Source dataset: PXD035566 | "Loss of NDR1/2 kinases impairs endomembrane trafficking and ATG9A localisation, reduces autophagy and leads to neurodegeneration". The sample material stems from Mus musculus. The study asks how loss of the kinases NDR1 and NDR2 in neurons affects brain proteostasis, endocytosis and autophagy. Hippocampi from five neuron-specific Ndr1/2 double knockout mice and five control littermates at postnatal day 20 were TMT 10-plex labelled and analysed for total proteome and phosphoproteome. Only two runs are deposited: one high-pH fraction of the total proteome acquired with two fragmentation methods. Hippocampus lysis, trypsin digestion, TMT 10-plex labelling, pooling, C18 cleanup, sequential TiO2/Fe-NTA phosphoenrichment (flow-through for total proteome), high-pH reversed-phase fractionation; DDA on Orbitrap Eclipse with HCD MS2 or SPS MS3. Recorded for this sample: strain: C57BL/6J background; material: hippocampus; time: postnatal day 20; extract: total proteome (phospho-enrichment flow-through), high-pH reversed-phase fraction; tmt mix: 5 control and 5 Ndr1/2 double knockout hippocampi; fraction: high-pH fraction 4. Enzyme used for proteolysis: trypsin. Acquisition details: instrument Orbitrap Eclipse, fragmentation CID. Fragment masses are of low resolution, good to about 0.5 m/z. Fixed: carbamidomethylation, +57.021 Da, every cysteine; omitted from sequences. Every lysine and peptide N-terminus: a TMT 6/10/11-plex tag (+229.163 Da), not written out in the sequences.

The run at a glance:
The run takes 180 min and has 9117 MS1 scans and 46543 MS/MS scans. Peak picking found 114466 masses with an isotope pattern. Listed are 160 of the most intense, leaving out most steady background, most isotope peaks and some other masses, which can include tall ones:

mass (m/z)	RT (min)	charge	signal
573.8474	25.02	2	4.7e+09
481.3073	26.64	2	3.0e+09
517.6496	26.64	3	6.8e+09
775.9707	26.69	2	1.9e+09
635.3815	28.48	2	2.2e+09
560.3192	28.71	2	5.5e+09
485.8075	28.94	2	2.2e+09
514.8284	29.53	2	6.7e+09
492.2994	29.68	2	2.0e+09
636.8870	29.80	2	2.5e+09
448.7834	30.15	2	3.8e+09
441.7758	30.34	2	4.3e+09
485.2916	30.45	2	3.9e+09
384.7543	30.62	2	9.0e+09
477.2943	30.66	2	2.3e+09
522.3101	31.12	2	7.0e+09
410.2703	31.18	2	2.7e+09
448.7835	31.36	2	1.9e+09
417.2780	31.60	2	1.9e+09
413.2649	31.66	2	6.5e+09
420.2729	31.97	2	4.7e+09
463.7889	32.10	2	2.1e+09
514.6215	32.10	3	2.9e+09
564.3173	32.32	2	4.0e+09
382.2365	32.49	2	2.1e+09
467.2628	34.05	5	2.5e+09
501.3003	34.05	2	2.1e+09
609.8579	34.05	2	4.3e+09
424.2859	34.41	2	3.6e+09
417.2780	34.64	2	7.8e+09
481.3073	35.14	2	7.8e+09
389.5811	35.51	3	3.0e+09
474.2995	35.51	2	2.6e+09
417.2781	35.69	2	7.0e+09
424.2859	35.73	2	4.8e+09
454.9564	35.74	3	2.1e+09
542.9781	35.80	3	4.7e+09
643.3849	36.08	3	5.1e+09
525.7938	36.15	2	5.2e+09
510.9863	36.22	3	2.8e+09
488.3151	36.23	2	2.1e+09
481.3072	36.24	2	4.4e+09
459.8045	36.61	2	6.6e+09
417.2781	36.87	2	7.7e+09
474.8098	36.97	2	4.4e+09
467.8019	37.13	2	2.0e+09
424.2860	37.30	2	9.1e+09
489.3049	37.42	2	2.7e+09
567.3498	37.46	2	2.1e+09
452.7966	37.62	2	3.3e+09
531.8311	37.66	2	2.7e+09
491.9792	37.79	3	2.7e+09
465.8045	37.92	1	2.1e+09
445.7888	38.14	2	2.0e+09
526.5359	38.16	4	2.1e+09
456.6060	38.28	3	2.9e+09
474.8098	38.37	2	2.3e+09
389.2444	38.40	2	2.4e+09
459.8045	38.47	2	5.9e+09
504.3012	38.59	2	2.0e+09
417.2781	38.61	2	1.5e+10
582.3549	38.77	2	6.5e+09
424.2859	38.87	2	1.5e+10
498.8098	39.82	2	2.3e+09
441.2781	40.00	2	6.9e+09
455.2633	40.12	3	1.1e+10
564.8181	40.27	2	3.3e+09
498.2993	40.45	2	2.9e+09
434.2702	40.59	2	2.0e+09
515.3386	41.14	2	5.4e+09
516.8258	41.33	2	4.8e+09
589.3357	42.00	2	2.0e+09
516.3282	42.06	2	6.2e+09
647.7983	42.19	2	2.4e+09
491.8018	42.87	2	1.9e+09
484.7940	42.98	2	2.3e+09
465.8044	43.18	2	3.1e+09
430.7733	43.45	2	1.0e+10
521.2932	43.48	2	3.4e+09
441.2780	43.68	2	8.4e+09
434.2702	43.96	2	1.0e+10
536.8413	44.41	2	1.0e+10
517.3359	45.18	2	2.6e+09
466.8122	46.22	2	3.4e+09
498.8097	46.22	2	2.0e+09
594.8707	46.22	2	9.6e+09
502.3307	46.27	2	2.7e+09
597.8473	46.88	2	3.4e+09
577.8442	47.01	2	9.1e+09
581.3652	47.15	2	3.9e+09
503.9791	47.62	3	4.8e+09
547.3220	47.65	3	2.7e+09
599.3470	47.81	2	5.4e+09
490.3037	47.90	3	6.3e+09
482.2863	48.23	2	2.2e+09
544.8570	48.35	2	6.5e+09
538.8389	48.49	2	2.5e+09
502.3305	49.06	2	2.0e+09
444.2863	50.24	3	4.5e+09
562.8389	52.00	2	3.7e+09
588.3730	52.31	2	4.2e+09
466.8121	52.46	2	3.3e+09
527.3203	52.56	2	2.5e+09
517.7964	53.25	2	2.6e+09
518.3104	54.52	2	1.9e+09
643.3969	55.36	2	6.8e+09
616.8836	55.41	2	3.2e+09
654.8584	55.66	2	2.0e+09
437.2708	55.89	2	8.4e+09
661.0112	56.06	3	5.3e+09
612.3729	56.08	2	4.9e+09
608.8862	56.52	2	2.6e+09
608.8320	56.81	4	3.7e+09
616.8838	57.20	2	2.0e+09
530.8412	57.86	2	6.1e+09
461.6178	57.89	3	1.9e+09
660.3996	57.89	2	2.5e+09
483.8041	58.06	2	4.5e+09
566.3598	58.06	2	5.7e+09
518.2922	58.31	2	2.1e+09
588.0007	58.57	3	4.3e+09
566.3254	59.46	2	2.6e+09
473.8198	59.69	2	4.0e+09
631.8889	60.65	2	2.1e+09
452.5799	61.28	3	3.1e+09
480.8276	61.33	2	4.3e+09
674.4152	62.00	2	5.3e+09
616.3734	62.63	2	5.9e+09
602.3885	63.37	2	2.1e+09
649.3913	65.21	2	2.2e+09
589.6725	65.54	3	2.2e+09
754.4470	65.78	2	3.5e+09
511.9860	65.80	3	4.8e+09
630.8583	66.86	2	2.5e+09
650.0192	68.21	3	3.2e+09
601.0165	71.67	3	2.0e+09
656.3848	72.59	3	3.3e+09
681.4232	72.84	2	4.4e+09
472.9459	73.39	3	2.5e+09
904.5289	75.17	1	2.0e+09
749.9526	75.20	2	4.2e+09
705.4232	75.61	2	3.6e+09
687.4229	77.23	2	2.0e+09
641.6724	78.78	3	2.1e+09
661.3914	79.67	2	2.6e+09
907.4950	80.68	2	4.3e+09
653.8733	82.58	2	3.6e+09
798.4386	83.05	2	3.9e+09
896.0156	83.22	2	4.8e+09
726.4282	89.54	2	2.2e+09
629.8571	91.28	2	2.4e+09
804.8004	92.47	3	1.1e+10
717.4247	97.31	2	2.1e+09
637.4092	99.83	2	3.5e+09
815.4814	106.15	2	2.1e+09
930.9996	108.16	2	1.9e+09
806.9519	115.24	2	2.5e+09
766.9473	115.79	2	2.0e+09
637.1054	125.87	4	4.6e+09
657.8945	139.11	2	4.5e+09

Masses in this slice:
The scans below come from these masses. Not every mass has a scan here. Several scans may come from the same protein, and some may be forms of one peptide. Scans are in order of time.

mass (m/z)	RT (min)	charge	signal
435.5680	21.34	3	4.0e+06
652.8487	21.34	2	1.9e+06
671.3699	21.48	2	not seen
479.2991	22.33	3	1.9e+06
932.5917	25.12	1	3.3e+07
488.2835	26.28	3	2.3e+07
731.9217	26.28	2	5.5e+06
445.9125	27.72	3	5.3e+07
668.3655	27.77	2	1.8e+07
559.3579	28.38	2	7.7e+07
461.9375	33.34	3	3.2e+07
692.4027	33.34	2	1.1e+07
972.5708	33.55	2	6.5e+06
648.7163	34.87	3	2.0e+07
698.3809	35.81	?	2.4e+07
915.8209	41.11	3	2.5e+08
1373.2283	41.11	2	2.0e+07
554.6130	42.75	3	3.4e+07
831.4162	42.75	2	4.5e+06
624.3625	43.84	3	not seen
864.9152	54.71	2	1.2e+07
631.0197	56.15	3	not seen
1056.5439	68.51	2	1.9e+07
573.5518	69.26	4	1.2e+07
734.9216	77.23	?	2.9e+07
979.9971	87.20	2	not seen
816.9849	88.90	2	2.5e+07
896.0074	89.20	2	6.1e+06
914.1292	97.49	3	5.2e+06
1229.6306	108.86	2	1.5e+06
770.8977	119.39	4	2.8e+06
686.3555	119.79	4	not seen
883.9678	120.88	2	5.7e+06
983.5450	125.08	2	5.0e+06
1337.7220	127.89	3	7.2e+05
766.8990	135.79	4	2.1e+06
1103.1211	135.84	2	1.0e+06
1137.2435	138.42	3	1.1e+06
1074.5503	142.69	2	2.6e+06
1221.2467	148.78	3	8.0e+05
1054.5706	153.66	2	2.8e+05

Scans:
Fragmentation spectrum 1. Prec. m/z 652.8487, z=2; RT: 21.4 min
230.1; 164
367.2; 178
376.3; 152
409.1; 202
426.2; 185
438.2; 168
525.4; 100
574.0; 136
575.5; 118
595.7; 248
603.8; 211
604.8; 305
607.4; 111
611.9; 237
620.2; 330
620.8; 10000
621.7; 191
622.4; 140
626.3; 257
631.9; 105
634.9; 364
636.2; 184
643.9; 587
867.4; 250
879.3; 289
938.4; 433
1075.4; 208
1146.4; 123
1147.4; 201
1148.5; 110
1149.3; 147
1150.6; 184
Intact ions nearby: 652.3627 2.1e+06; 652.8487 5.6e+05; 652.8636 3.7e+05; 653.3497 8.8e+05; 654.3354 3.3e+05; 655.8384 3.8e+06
Top hit: HASEPQPGPR
Probability: 0.90
Could also be: n/a
Source protein: Disks large-associated protein 3 (Dlgap3, Q6PFD5)
Explained peaks:
b1 367.2
y4-NH3 409.1
y4 426.2
b2 438.2
a4 626.3
prec-H2O^2 643.9
y8 867.4
b6 879.3
y9 938.4

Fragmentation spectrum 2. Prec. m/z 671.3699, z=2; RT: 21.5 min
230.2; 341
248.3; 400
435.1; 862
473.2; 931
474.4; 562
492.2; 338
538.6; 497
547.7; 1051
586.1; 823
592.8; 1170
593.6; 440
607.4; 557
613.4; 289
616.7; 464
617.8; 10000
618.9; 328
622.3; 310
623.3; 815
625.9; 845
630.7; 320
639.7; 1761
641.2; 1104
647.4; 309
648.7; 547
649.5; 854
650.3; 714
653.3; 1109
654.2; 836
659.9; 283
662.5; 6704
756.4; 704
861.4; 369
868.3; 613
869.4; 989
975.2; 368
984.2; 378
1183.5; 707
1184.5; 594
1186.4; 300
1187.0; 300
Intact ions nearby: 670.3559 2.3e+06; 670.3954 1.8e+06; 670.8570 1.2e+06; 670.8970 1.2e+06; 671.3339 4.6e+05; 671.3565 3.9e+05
Top hit: HNPNHQLPR
Probability: 0.70
Could also be: other (0.30)
Source protein: BMP/retinoic acid-inducible neural-specific protein 1 (Brinp1, Q920P3), if the peptide is right
Explained peaks:
prec-H2O^2 662.5
y7 861.4

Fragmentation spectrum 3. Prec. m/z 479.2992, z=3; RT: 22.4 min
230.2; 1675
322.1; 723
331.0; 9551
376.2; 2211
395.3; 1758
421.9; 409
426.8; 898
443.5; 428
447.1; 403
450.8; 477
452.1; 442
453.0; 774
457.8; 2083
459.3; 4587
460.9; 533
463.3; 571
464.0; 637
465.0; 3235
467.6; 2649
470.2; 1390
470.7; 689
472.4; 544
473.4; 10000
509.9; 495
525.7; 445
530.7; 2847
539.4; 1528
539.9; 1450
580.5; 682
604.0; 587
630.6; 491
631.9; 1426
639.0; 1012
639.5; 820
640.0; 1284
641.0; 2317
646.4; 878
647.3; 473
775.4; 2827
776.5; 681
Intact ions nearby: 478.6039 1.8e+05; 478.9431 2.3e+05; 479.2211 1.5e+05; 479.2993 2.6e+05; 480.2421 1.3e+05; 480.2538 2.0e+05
Top hit: RFLEERK
Probability: 0.50
Could also be: other (0.50)
Source protein: Outer dense fiber protein 2 (Odf2, A3KGV1) (or a close relative), if the peptide is right
Explained peaks:
y3^2 331.0
y1 376.2
prec-H2O^3 473.4
y6^2 525.7
b6^2 530.7
b3 646.4
b3 iso1 647.3
b4 775.4
b4 iso1 776.5

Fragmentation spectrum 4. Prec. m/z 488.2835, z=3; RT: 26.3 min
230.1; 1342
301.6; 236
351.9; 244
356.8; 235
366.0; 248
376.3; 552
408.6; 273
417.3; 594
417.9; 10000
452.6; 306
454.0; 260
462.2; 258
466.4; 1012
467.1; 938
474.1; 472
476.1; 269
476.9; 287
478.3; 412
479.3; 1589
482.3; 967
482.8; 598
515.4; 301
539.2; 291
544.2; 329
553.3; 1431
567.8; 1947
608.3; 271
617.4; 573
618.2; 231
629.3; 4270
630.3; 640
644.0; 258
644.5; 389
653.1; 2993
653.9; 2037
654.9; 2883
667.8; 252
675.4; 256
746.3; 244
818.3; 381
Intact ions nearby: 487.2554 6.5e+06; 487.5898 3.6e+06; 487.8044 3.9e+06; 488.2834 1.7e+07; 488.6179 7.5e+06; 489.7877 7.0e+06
Top hit: VGAGDSSGARK
Probability: 0.90
Could also be: n/a
Source protein: Very-long-chain (3R)-3-hydroxyacyl-CoA dehydratase 2 (Hacd2, Q9D3B1)
Explained peaks:
y1 376.3
y6^2 417.9
b9^2 or y7-H2O^2 466.4
prec-H2O^3 482.3
y9^2 539.2
y10^2 567.8
b5 629.3
b5 iso1 630.3

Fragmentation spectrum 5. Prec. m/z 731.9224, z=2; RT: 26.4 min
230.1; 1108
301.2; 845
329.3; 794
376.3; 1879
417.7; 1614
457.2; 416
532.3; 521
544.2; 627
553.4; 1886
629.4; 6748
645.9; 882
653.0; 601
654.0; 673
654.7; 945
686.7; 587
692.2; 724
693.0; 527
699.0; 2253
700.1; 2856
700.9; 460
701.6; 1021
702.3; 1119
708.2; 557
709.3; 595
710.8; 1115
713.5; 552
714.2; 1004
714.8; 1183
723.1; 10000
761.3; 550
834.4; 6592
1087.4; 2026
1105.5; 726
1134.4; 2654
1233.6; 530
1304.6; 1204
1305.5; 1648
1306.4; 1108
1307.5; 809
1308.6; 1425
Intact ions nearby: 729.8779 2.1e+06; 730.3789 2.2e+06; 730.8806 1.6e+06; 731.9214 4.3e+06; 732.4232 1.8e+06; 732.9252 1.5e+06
The same neutral mass as scan 4, at another charge and at about the same time. The peaks in common include scan 4's b5, y1 and y6^2.
Top hit: VGAGDSSGARK
Probability: 0.99
Could also be: n/a
Source protein: Very-long-chain (3R)-3-hydroxyacyl-CoA dehydratase 2 (Hacd2, Q9D3B1)
Explained peaks:
a1 301.2
b1 329.3
y1 376.3
y6^2 417.7
b3 457.2
y2 532.3
b10^2 544.2
b5 629.4
prec-H2O^2 723.1
y6 834.4
b10 1087.4
y10 1134.4

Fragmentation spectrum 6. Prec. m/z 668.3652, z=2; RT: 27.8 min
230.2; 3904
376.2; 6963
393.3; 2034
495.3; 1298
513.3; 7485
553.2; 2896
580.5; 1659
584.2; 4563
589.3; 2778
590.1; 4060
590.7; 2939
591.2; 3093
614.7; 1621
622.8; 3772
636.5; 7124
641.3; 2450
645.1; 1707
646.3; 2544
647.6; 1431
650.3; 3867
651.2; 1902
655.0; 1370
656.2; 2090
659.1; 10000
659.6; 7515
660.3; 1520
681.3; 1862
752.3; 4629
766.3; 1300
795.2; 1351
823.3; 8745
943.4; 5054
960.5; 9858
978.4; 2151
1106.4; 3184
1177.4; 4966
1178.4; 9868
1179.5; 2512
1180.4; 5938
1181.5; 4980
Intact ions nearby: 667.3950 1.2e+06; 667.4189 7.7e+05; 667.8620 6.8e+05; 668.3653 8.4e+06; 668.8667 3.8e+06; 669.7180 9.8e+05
Top hit: YCQAAHK
Probability: 0.99
Could also be: n/a
Source protein: TBC1 domain family member 24 (Tbc1d24, Q3UUG6)
Explained peaks:
y1 376.2
b1 393.3
y2-H2O 495.3
y2 513.3
b2 553.2
y3 584.2
prec-H2O^2 659.1
b3 681.3
b4 752.3
y5-NH3 766.3
b5 823.3
y6 943.4
b6 960.5

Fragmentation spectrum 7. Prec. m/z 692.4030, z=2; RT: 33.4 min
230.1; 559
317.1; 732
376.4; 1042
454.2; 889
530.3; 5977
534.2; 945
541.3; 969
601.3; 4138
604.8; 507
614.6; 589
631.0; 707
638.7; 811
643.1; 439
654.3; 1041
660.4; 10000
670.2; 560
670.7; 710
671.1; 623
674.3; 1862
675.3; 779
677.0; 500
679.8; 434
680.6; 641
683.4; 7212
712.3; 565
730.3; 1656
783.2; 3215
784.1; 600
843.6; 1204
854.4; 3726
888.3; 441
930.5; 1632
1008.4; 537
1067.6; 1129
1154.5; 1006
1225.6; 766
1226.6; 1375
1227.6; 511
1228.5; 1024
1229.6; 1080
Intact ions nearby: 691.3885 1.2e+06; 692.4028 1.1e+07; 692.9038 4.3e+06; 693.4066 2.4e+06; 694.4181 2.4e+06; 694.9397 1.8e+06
Top hit: SHSLEAPGK
Probability: 0.99
Could also be: n/a
Source protein: Disks large-associated protein 3 (Dlgap3, Q6PFD5)
Explained peaks:
b1 317.1
b2 454.2
y3 530.3
y8^2 534.2
b3 541.3
y4 601.3
b4 654.3
prec-H2O^2 683.4
y5-H2O 712.3
y5 730.3
b5 783.2
b5 iso1 784.1
y6 843.6
b6 854.4
y7 930.5
b8 1008.4
y8 1067.6

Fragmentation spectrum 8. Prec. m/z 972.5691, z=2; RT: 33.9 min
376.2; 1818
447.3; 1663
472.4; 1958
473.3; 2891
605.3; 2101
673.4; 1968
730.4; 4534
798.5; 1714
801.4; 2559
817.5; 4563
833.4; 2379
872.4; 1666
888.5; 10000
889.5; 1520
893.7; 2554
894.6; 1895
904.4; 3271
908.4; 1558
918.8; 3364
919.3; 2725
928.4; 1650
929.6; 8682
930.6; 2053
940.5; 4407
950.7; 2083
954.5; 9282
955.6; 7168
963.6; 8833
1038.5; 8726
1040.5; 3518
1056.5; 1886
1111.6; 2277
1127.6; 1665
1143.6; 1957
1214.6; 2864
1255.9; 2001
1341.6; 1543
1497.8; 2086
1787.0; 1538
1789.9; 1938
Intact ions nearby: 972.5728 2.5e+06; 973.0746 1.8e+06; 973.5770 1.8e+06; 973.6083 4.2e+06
Top hit: not identified

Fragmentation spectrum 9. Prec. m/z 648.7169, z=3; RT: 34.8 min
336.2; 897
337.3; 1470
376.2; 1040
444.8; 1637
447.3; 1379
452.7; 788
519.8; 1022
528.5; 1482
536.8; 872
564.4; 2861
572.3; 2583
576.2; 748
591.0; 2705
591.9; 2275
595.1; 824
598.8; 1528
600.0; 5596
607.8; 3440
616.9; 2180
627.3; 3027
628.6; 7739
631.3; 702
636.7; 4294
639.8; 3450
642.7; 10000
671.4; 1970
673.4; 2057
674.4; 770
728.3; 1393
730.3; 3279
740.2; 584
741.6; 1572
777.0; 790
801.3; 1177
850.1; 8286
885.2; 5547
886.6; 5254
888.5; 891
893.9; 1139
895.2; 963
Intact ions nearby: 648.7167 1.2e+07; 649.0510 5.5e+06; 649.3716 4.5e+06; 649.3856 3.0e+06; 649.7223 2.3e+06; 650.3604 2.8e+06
Top hit: not identified

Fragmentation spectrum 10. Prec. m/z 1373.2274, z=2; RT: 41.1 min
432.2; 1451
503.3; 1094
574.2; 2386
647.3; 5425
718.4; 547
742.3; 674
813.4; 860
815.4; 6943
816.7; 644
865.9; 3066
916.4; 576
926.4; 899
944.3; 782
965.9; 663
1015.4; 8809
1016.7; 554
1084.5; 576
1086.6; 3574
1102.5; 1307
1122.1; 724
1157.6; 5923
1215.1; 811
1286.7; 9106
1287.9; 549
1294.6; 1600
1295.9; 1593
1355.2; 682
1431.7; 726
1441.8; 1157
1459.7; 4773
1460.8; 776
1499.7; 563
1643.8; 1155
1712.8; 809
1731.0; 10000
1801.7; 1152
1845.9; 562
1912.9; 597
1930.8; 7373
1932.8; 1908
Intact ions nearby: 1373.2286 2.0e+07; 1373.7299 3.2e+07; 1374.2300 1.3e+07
Top hit: SDAAPAASDSKPSSAEPAPSSK
Probability: 0.99
Could also be: n/a
Source protein: Brain acid soluble protein 1 (Basp1, Q91XV3)
Explained peaks:
b2 432.2
b3 503.3
b4 574.2
y4 647.3
y5 718.4
b6 742.3
b7 813.4
y6 815.4
y13^2 or b14^2 865.9
y7-H2O 926.4
y7 944.3
b16^2 965.9
b9 1015.4
y18^2 1086.6
b10 or y9 1102.5
y19^2 1122.1
y20^2 1157.6
y21^2 1215.1
y11 1286.7
a11 1431.7
b11-H2O 1441.8
b11 1459.7
b11 iso1 1460.8
y12 or b13 1643.8
b14-H2O or y13-H2O 1712.8
y13 1731.0
b15 1801.7
y14 1845.9
b16-H2O 1912.9
b16 1930.8
y15 1932.8

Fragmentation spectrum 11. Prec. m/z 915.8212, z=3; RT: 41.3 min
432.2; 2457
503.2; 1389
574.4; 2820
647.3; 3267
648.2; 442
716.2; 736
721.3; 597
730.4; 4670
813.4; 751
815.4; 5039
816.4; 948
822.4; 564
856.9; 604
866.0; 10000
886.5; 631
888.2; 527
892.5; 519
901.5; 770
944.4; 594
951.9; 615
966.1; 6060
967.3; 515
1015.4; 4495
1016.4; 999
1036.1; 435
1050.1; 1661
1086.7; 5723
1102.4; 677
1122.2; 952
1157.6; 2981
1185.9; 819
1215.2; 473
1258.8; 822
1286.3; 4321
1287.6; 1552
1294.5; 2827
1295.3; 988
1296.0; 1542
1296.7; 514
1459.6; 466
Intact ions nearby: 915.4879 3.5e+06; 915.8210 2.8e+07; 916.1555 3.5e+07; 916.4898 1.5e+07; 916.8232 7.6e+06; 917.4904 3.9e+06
Same neutral mass as scan 10, at another charge and at about the same time. Shared peaks include scan 10's b16^2, y4, y6, y7, y18^2, y19^2, y20^2 and y21^2.
Top hit: SDAAPAASDSKPSSAEPAPSSK
Probability: 0.99
Could also be: n/a
Source protein: Brain acid soluble protein 1 (Basp1, Q91XV3)
Explained peaks:
b2 432.2
b3 503.2
b4 574.4
y4 647.3
y4 iso1 648.2
b11-H2O^2 721.3
b11^2 730.4
y6 815.4
y6 iso1 816.4
y13^2 or b14^2 866.0
b15-H2O^2 892.5
b15^2 901.5
y7 944.4
b16^2 966.1
b9 1015.4
b9 iso1 1016.4
b18^2 1050.1
y18^2 1086.7
b10 1102.4
y19^2 1122.2
y20^2 1157.6
b21^2 1185.9
y21^2 1215.2
b11 1459.6

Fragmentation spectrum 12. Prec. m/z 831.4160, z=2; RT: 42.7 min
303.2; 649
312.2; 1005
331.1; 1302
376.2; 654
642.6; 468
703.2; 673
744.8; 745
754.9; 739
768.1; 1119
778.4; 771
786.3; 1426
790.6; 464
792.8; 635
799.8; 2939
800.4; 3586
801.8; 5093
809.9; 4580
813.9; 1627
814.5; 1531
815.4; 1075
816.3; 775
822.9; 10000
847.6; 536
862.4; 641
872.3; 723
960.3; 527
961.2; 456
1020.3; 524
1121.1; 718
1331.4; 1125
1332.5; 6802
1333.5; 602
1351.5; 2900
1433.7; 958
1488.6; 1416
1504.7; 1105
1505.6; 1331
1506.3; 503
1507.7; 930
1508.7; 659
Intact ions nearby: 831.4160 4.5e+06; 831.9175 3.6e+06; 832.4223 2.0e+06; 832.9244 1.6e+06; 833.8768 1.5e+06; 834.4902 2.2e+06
Top hit: TPNTFAVCTEHR
Probability: 0.99
Could also be: n/a
Source protein: Kinesin-like protein KIF1A (Kif1a, P33173)
Explained peaks:
a1 303.2
y2 312.2
b1 331.1
y7 872.3
b7 960.3
y11 1331.4
b10-H2O 1332.5

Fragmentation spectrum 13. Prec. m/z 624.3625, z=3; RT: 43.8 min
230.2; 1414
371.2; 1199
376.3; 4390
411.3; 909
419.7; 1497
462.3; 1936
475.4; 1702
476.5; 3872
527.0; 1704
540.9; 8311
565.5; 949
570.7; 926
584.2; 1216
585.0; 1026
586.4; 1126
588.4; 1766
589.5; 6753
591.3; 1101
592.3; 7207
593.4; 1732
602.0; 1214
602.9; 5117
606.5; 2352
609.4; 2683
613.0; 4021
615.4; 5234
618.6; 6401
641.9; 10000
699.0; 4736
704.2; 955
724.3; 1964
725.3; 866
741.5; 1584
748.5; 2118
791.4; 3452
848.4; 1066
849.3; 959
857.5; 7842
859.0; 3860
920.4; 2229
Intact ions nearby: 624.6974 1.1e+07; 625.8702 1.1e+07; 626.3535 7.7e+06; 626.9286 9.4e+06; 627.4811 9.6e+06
Top hit: VRAGQPLESDNVK
Probability: 0.99
Could also be: n/a
Source protein: TBC1 domain family member 24 (Tbc1d24, Q3UUG6)
Explained peaks:
b5^2 371.2
y1 376.3
b6^2 419.7
y2 475.4
b7^2 476.5
b8^2 540.9
b9^2 584.2
y3 589.5
prec-H2O^3 618.6
b10^2 641.9
b11^2 699.0
y4 704.2
b5 741.5
b12^2 748.5
y5 791.4
y6 920.4

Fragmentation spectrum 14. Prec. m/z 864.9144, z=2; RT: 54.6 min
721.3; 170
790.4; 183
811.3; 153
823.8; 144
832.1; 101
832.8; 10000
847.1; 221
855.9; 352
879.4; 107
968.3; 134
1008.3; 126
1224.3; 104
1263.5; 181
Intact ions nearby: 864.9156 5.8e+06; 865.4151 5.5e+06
Top hit: FQSESCPVVGM(ox)SR
Probability: 0.90
Could also be: n/a
Source protein: Kinesin-like protein KIF1A (Kif1a, P33173)
Explained peaks:
prec-H2O^2 855.9
b6 968.3
b9 1263.5

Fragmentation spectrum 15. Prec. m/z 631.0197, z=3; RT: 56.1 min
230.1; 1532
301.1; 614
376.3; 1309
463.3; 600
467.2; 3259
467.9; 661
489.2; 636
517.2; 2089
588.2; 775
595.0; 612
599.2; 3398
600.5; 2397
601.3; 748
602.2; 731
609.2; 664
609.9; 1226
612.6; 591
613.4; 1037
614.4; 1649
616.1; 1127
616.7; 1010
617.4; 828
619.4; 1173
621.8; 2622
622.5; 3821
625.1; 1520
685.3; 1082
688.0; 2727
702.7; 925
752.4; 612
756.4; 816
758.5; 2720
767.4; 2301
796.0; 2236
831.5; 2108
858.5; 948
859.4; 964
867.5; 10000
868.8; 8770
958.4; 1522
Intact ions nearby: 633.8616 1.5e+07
Top hit: ASELQAECAGLRK
Probability: 0.99
Could also be: n/a
Source protein: Fibrinogen C domain-containing protein 1 (Fibcd1, A2AV25)
Explained peaks:
b1 301.1
y1 376.3
y6^2 467.2
a3 489.2
b3 517.2
y9-H2O^2 622.5
prec-H2O^3 625.1
y10^2 688.0
y4 702.7
y11^2 752.4
y5-NH3 756.4
b5 or b12^2 758.5
y12^2 796.0
b7 958.4

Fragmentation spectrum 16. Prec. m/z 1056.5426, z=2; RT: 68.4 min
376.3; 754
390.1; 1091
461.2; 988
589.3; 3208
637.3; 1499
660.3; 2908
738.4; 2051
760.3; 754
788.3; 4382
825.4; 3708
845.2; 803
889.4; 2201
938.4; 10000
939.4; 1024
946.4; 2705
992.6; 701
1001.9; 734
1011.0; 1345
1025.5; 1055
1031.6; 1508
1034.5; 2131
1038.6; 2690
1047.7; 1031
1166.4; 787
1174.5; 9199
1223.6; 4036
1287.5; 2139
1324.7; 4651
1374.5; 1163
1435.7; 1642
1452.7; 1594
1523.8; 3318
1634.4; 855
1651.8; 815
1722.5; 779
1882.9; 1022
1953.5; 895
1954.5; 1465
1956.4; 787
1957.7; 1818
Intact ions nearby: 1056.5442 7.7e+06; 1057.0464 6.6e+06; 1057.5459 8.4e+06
Top hit: CAQAQTGIDLSTCTK
Probability: 0.99
Could also be: n/a
Source protein: Cell cycle and apoptosis regulator protein 2 (Ccar2, Q8VDP4)
Explained peaks:
y1 376.3
b1 390.1
b2 461.2
b3 589.3
y3 637.3
b4 660.3
y4 738.4
a5 760.3
b5 788.3
y5 825.4
b6 889.4
y6 938.4
y6 iso1 939.4
b7 946.4
prec-H2O^2 1047.7
y8 1166.4
b9 1174.5
y9 1223.6
b10 1287.5
y10 1324.7
b11 1374.5
y11-NH3 1435.7
y11 1452.7
y12 1523.8
y13 1651.8

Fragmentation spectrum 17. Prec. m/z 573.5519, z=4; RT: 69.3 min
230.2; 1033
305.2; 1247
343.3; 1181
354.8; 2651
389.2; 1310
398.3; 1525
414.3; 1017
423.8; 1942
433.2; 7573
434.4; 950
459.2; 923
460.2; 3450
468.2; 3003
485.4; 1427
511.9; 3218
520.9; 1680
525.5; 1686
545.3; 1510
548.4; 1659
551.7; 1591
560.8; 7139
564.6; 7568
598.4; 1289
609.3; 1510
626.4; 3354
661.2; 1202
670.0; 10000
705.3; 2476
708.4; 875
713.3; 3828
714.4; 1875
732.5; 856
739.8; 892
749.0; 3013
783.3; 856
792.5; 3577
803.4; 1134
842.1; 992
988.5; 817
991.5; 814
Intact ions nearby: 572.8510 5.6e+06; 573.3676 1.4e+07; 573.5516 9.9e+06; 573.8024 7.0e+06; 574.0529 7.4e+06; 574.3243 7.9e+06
Top hit: HLEVSSASMAEDLCRK
Probability: 0.99
Could also be: n/a
Source protein: GRIP1-associated protein 1 (Gripap1, Q8VD04)
Explained peaks:
b3^2 305.2
b4^2 354.8
b5^2 398.3
b8-H2O^2 511.9
b8^2 520.9
y6^2 525.5
y7^2 560.8
b3 609.3
y8^2 626.4
y9^2 670.0
y10^2 705.3
b4 708.4
y11^2 749.0
y12^2 792.5
y13^2 842.1

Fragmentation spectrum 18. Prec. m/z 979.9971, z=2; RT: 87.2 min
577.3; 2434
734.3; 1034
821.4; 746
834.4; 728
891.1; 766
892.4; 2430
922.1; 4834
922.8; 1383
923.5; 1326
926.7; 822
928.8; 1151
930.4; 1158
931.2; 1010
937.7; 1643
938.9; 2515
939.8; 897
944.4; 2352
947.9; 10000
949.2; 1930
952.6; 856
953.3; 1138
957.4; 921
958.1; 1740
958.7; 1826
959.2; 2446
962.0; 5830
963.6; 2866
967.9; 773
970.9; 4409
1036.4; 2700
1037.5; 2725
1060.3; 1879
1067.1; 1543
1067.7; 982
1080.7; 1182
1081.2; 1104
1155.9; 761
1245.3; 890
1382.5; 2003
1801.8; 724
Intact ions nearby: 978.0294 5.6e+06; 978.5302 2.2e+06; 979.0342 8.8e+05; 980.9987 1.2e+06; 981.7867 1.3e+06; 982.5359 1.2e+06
Top hit: GGLYNSMDSLDSNK
Probability: 0.90
Could also be: n/a
Source protein: Disks large-associated protein 2 (Dlgap2, Q8BJ42)
Explained peaks:
y3 577.3
b5 734.3
b6 821.4
y6 892.4
b7 952.6
prec-H2O^2 970.9
b8 1067.7
b11 1382.5

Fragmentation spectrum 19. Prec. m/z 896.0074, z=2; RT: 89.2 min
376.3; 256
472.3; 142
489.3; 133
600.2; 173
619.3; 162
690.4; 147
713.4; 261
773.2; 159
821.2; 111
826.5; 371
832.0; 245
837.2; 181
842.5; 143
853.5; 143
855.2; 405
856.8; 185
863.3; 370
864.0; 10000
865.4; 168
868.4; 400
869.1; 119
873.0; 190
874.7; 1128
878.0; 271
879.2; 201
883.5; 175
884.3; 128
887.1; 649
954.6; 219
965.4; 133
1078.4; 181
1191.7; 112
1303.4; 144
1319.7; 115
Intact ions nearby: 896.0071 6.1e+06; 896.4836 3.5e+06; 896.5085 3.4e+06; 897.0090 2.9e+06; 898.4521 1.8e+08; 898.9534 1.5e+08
Top hit: EIQLLQM(ox)ANEK
Probability: 0.90
Could also be: n/a
Source protein: TBC1 domain family member 24 (Tbc1d24, Q3UUG6)
Explained peaks:
y1 376.3
b2 472.3
y3 619.3
y4 690.4
b4 713.4
b5 826.5
prec-H2O^2 887.1
b6 954.6

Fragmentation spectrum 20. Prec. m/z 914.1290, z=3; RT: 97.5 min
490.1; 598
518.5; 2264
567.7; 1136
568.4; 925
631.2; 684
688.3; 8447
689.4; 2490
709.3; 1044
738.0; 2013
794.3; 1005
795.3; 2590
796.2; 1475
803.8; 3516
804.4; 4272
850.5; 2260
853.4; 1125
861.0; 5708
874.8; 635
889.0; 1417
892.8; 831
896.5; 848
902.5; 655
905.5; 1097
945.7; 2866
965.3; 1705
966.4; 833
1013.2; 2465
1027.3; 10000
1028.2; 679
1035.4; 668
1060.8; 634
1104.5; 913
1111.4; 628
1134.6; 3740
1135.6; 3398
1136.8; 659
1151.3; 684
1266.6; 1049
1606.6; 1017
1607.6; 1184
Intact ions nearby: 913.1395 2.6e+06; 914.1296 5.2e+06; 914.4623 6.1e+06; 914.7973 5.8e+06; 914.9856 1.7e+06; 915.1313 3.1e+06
Top hit: TYHYLQVPQDDWGGYPTGGK
Probability: 0.99
Could also be: n/a
Source protein: Disks large-associated protein 3 (Dlgap3, Q6PFD5)
Explained peaks:
y3 490.1
b6^2 518.5
b7^2 567.7
b3 631.2
y5 688.3
y5 iso1 689.4
b10^2 738.0
b4 794.3
y13^2 803.8
y14^2 853.4
b14^2 945.7
b15^2 1027.3
b6 1035.4
b7 1134.6
b7 iso1 1135.6
y9 1151.3
y10 1266.6
y13 1606.6
y13 iso1 1607.6

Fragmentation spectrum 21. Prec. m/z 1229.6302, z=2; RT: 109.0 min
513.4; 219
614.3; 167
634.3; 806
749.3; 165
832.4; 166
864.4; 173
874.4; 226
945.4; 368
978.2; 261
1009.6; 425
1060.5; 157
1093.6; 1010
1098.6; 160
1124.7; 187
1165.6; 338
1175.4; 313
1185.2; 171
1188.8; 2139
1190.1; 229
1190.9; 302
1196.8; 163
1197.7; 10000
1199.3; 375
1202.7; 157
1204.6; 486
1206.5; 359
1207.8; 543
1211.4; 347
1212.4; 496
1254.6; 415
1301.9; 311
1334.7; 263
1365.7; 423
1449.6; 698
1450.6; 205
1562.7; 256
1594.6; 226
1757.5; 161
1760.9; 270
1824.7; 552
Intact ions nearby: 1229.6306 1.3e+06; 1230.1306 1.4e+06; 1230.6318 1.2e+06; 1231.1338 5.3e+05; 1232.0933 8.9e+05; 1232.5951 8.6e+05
Top hit: LAVTSYNDIQDLM(ox)DSGNK
Probability: 0.99
Could also be: n/a
Source protein: Kinesin-like protein KIF1A (Kif1a, P33173)
Explained peaks:
b3 513.4
b4 614.3
y4 634.3
y5 749.3
b6 864.4
b7 978.2
y7 1009.6
b8 1093.6
b9-H2O 1188.8
b9 1206.5
b10 1334.7
y10 1365.7
b11 1449.6
b11 iso1 1450.6
b12 1562.7
y12 1594.6
b14 1824.7

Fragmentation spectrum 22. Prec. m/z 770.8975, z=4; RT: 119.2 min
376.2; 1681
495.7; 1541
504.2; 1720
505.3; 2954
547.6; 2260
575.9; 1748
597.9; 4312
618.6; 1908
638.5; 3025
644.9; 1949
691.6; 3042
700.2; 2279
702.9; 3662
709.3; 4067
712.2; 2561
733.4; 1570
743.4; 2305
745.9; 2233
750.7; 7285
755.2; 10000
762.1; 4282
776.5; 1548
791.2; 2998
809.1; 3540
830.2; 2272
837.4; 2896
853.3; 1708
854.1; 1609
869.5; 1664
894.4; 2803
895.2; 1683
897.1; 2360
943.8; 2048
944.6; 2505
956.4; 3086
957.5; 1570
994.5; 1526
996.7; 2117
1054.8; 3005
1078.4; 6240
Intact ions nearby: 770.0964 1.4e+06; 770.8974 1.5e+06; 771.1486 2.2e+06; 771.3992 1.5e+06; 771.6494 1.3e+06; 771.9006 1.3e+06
Top hit: ELENLQHTVEELQAQVHSM(ox)DGAK
Probability: 0.99
Could also be: n/a
Source protein: GRIP1-associated protein 1 (Gripap1, Q8VD04)
Explained peaks:
y1 376.2
y7^2 495.7
y3 504.2
b7^2 or y13-H2O^3 547.6
b8^2 597.9
y10^2 644.9
y11^2 or y17^3 709.3
b10^2 712.2
b11^2 776.5
y13^2 830.2
y6 853.3
y14^2 894.4
b13^2 897.1
y15^2 943.8
b6 956.4
b6 iso1 957.5
y16^2 994.5
b15^2 996.7

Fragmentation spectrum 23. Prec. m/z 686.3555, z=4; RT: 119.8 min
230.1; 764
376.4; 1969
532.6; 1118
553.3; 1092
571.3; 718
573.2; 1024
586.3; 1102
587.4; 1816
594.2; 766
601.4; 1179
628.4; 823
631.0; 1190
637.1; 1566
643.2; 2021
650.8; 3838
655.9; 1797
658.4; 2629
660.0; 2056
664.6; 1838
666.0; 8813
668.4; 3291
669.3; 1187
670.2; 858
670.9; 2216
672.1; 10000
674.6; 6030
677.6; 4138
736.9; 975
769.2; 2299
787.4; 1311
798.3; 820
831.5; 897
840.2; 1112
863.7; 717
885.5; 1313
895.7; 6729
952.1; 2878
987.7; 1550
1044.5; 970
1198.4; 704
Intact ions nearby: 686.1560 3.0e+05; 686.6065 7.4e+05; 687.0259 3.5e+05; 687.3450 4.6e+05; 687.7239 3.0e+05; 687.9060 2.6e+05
Top hit: TQELNMLREQTSELASELQHR
Probability: 0.90
Could also be: n/a
Source protein: GRIP1-associated protein 1 (Gripap1, Q8VD04)
Explained peaks:
b2^2 230.1
y4 553.3
b3-NH3 571.3
y15-NH3^3 594.2
b10^2 736.9
y6 769.2
b11^2 or a5 787.4
b13^2 895.7
b14^2 952.1
b15^2 987.7

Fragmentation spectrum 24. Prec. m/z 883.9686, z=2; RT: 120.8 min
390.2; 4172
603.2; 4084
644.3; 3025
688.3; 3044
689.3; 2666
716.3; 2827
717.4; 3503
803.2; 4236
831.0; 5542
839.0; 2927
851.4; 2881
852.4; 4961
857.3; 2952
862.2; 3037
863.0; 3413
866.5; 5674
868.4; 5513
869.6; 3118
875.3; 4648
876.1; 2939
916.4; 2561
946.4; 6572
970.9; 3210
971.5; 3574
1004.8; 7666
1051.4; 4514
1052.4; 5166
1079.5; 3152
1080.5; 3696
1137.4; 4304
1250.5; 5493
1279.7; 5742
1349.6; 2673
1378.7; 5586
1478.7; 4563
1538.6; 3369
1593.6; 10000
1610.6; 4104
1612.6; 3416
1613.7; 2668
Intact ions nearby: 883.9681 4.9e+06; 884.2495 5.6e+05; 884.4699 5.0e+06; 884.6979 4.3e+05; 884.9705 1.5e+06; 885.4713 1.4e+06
Top hit: CVNLSLYGIVEDR
Probability: 0.99
Could also be: n/a
Source protein: Cell cycle and apoptosis regulator protein 2 (Ccar2, Q8VDP4)
Explained peaks:
b1 390.2
b3 603.2
y6 688.3
b4 716.3
b5 803.2
y7 851.4
prec-H2O^2 875.3
b6 916.4
y9 1051.4
b7 1079.5

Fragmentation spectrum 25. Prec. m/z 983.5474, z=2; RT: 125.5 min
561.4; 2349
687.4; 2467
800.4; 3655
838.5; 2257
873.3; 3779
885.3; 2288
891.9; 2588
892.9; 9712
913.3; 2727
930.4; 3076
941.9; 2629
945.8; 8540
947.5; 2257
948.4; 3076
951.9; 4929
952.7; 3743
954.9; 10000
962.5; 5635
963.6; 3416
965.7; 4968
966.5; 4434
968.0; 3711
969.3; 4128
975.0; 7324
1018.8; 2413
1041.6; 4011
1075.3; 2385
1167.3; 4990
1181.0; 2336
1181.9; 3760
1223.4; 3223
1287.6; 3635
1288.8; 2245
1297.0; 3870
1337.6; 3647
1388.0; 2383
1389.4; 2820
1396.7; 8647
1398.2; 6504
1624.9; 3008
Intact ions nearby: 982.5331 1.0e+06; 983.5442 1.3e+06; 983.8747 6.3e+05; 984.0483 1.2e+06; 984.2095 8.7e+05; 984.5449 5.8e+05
Top hit: unknown

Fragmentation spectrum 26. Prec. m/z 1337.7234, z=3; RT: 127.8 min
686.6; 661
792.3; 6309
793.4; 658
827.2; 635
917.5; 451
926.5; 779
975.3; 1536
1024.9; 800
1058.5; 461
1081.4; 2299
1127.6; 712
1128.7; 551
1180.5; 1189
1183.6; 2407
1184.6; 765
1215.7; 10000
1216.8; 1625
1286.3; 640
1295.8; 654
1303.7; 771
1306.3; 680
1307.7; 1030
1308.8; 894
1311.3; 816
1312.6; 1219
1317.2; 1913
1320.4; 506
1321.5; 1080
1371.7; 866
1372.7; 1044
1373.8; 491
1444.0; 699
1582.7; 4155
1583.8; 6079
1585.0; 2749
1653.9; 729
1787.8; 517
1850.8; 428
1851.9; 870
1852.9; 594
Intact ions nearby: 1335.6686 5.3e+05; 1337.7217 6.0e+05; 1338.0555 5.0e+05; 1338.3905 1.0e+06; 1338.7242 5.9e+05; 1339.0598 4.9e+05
Top hit: EAVRPSAVGEGQGDPPGDVLPTPLAPM(ox)PLAEVELK
Probability: 0.90
Could also be: n/a
Source protein: GRIP1-associated protein 1 (Gripap1, Q8VD04)
Explained peaks:
y10^2 686.6
b14^2 792.3
y13^2 827.2
b18^2 975.3
b20^2 1081.4
y8 1127.6
y8 iso1 1128.7
b22^2 1180.5
y21^2 1215.7
y10 1371.7
b14 1582.7
b30^2 1583.8
y15 1850.8

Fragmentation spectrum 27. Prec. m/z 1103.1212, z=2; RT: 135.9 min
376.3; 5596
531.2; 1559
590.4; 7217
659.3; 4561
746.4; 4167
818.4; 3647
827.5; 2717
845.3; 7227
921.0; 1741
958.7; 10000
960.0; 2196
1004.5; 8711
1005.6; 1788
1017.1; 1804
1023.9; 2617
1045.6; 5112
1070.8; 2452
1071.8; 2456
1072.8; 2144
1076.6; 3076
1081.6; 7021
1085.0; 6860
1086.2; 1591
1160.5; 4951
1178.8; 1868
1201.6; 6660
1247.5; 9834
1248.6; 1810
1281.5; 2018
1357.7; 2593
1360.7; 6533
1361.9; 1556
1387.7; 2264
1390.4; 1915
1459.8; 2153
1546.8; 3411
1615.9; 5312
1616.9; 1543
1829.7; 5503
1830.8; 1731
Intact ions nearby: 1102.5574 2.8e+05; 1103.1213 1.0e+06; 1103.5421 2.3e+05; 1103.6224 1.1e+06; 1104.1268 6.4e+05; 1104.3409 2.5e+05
Top hit: STLQSVISGVGELDVDK
Probability: 0.99
Could also be: n/a
Source protein: Centrosomal protein of 41 kDa (Cep41, Q99NF3)
Explained peaks:
y1 376.3
b3 531.2
y3 590.4
b4 659.3
b5 746.4
y5 818.4
b6-H2O 827.5
b6 845.3
b7 958.7
y7 1004.5
y7 iso1 1005.6
b8 1045.6
y9 1160.5
b10 1201.6
y10 1247.5
y10 iso1 1248.6
y11 1360.7
y11 iso1 1361.9
b12 1387.7
y12 1459.8
y13 1546.8
b14 1615.9
b14 iso1 1616.9
b16 1829.7
b16 iso1 1830.8

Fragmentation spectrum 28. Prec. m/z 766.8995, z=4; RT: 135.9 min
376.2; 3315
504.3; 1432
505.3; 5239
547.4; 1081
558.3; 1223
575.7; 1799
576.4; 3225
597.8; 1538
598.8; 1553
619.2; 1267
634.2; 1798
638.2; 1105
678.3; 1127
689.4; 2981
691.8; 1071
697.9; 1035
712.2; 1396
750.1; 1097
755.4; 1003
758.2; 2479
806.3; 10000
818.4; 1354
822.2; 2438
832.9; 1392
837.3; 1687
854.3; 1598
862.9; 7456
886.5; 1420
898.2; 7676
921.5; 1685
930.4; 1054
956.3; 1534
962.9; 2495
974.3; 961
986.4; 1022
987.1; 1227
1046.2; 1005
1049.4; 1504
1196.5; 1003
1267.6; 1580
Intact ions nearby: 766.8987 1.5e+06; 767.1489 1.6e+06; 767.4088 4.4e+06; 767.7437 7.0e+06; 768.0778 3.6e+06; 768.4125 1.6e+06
Compared with scan 22, this peptide measures about 15.99 Da lighter. Shared peaks include that scan's b8^2, b10^2, y1 and y3. Shifted by that mass, divided by the ion's charge: that scan's y6 to 837.3, y14^2 to 886.5, y16^2 to 986.4.
Top hit: ELENLQHTVEELQAQVHSMDGAK
Probability: 0.99
Could also be: n/a
Source protein: GRIP1-associated protein 1 (Gripap1, Q8VD04)
Explained peaks:
y1 376.2
y3 504.3
y12^3 505.3
b7^2 547.4
b8^2 597.8
y4 619.2
b10^2 712.2
y5 750.1
y13^2 or y20^3 822.2
b12^2 832.9
y6 837.3
y14^2 886.5
b6 or y7-H2O 956.3
y7 974.3
y16^2 986.4
b16^2 or y17-H2O^2 1046.2

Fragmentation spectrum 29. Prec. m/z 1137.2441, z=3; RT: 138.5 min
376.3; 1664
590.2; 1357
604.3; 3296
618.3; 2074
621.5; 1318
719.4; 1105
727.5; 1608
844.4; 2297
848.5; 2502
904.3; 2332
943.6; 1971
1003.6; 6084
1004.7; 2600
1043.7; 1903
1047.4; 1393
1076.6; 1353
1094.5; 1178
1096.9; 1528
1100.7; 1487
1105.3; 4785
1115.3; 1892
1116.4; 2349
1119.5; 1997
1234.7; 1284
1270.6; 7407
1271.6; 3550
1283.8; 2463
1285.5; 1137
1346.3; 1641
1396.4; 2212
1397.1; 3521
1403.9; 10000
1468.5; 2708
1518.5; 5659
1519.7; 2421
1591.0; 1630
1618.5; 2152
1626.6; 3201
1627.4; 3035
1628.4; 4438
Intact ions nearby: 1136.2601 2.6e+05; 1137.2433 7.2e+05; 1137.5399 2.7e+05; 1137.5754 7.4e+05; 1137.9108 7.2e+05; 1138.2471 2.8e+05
Top hit: GSPFPEVAESVQQELESYRAQEDEVK
Probability: 0.90
Could also be: n/a
Source protein: Sec1 family domain-containing protein 1 (Scfd1, Q8BRF7)
Explained peaks:
y1 376.3
a4 590.2
y3 604.3
b4 618.3
y4 719.4
y10^2 or y16^3 727.5
b6 844.4
y5 or y12^2 848.5
b7 943.6
y7 1047.4
y20^2 1283.8
b22^2 1346.3
y22^2 1397.1
b23^2 1403.9
b24^2 1468.5
y24^2 1518.5

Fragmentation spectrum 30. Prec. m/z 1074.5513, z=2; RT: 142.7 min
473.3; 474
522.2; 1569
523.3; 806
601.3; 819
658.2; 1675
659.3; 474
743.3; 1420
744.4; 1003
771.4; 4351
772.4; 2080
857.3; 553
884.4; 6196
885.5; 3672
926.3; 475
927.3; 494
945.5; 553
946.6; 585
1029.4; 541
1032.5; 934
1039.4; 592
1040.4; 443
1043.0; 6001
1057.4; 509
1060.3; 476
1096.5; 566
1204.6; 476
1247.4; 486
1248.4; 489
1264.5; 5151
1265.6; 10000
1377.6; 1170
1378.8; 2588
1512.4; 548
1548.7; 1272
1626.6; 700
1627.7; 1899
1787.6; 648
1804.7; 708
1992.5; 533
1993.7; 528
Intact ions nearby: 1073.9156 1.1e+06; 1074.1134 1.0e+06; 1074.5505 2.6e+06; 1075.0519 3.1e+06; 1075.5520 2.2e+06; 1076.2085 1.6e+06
Top hit: DQQGIIPQLCEDLFSR
Probability: 0.99
Could also be: n/a
Source protein: Kinesin-like protein KIF1A (Kif1a, P33173)
Explained peaks:
b2 473.3
y4 522.2
b3 601.3
b4 658.2
b4 iso1 659.3
a5 743.3
b5 771.4
b5 iso1 772.4
b6 884.4
b6 iso1 885.5
y7 926.3
y8 1039.4
y8 iso1 1040.4
b9-H2O 1204.6
y10-NH3 1247.4
y10 1264.5
y11 1377.6
b12 1626.6

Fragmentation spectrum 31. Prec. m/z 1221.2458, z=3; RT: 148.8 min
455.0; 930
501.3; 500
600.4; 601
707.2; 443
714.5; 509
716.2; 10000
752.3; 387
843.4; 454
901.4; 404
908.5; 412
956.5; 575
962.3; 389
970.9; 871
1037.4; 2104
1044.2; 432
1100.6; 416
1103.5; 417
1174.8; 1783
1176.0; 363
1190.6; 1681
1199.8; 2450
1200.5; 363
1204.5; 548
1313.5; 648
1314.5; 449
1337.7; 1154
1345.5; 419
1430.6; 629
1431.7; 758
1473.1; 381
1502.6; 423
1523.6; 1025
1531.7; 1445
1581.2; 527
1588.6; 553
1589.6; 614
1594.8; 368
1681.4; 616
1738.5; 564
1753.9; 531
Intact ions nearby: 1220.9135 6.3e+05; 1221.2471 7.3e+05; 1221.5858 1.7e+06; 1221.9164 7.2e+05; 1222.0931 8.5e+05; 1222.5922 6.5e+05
Top hit: AAEVPSSVVEDCDNVVTGGDPFYDRFPWFR at M+1
Probability: 0.75
Could also be: AAEVPSSVVEDCDN(deam)VVTGGDPFYDRFPWFR (0.10)
The extra dalton could be deamidation or an isotope peak.
Source protein: Kinesin-like protein KIF1A (Kif1a, P33173)
Explained peaks, assuming the first:
y6^2 455.0
b3 501.3
b4 600.4
y10^2 716.2
y5 752.3
a7 843.4
b15^2 901.4
y6 908.5
y16-H2O^2 or b8 970.9
y17^2 1037.4
y19^2 1174.8
b11 1313.5
b11 iso1 1314.5
y10 1430.6
b13 1588.6
b13 iso1 1589.6

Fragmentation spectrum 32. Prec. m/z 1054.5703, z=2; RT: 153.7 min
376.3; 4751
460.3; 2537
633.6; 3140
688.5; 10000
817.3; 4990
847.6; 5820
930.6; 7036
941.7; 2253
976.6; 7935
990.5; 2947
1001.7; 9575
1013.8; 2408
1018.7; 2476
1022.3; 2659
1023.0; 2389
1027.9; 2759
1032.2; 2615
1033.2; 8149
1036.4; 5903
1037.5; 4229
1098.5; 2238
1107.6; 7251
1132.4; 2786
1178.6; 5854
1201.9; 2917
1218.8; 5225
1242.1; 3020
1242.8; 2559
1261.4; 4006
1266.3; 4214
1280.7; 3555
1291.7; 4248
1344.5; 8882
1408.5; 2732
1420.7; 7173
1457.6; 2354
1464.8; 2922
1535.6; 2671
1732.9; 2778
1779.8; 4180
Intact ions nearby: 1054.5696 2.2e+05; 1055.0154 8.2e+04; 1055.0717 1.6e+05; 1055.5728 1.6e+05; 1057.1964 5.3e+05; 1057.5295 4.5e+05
Top hit: VMLDELAMETLQEK
Probability: 0.99
Could also be: n/a
Source protein: GRIP1-associated protein 1 (Gripap1, Q8VD04)
Explained peaks:
y1 376.3
b2 460.3
y3 633.6
b4 688.5
b5 817.3
y5 847.6
b6 930.6
y6 976.6
b7 1001.7
y7 1107.6
b8 1132.4
y8 1178.6
b9 1261.4
y9 1291.7
y10 1420.7
b11-H2O 1457.6
y11 1535.6
b13 1732.9
y13 1779.8

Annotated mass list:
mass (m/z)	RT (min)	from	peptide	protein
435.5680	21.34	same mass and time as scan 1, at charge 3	HASEPQPGPR	Dlgap3
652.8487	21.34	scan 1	HASEPQPGPR	Dlgap3
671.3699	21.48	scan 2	HNPNHQLPR (uncertain)	Brinp1, if the peptide is right
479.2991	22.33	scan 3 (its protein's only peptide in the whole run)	RFLEERK (uncertain)	Odf2 (or a close relative), if the peptide is right (rests on one peptide)
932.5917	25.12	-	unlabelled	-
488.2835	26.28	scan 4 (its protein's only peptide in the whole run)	VGAGDSSGARK	Hacd2 (rests on one peptide)
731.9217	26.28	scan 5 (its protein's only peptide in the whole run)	VGAGDSSGARK	Hacd2 (rests on one peptide)
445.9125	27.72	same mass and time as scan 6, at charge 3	YCQAAHK	Tbc1d24
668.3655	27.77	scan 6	YCQAAHK	Tbc1d24
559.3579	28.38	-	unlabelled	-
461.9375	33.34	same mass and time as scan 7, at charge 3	SHSLEAPGK	Dlgap3
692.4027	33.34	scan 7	SHSLEAPGK	Dlgap3
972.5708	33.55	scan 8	unlabelled	-
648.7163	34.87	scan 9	unlabelled	-
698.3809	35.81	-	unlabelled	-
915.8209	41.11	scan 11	SDAAPAASDSKPSSAEPAPSSK	Basp1
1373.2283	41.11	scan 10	SDAAPAASDSKPSSAEPAPSSK	Basp1
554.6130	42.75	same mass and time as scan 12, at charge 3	TPNTFAVCTEHR	Kif1a
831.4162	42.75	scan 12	TPNTFAVCTEHR	Kif1a
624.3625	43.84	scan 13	VRAGQPLESDNVK	Tbc1d24
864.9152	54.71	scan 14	FQSESCPVVGM(ox)SR	Kif1a
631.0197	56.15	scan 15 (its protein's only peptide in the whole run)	ASELQAECAGLRK	Fibcd1 (rests on one peptide)
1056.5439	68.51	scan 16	CAQAQTGIDLSTCTK	Ccar2
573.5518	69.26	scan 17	HLEVSSASMAEDLCRK	Gripap1
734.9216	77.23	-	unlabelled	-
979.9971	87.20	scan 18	GGLYNSMDSLDSNK	Dlgap2
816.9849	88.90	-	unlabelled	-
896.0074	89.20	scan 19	EIQLLQM(ox)ANEK	Tbc1d24
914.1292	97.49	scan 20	TYHYLQVPQDDWGGYPTGGK	Dlgap3
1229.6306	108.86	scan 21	LAVTSYNDIQDLM(ox)DSGNK	Kif1a
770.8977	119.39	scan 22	ELENLQHTVEELQAQVHSM(ox)DGAK	Gripap1
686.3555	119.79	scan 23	TQELNMLREQTSELASELQHR	Gripap1
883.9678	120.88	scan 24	CVNLSLYGIVEDR	Ccar2
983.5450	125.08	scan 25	unlabelled	-
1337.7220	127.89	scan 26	EAVRPSAVGEGQGDPPGDVLPTPLAPM(ox)PLAEVELK	Gripap1
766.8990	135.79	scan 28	ELENLQHTVEELQAQVHSMDGAK	Gripap1
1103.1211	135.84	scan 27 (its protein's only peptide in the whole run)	STLQSVISGVGELDVDK	Cep41 (rests on one peptide)
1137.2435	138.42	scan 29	GSPFPEVAESVQQELESYRAQEDEVK	Scfd1
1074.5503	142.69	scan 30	DQQGIIPQLCEDLFSR	Kif1a
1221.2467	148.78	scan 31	AAEVPSSVVEDCDNVVTGGDPFYDRFPWFR at M+1 (uncertain)	Kif1a
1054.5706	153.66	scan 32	VMLDELAMETLQEK	Gripap1

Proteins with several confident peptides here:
- Scans 1, 7 and 20: 3 peptides of Disks large-associated protein 3 (Dlgap3, Q6PFD5). These scans cover residues 183-191, 362-381 and 710-719 of its 977 residues.
- Scans 6, 13 and 19: 3 peptides of TBC1 domain family member 24 (Tbc1d24, Q3UUG6). These scans cover residues 190-196, 254-266 and 299-309 of its 561 residues.
- Scans 12, 14, 21, 30 and 31: 5 peptides of Kinesin-like protein KIF1A (Kif1a, P33173). These scans cover residues 114-129, 184-201, 819-848, 921-933 and 1643-1654 of its 1695 residues.
- Scans 16 and 24: 2 peptides of Cell cycle and apoptosis regulator protein 2 (Ccar2, Q8VDP4). These scans cover residues 387-401 and 514-526 of its 922 residues.
- Scans 17, 22, 23, 26, 28 and 32: 5 peptides of GRIP1-associated protein 1 (Gripap1, Q8VD04). These scans cover residues 157-191, 318-338, 396-409, 465-487 and 696-711 of its 806 residues.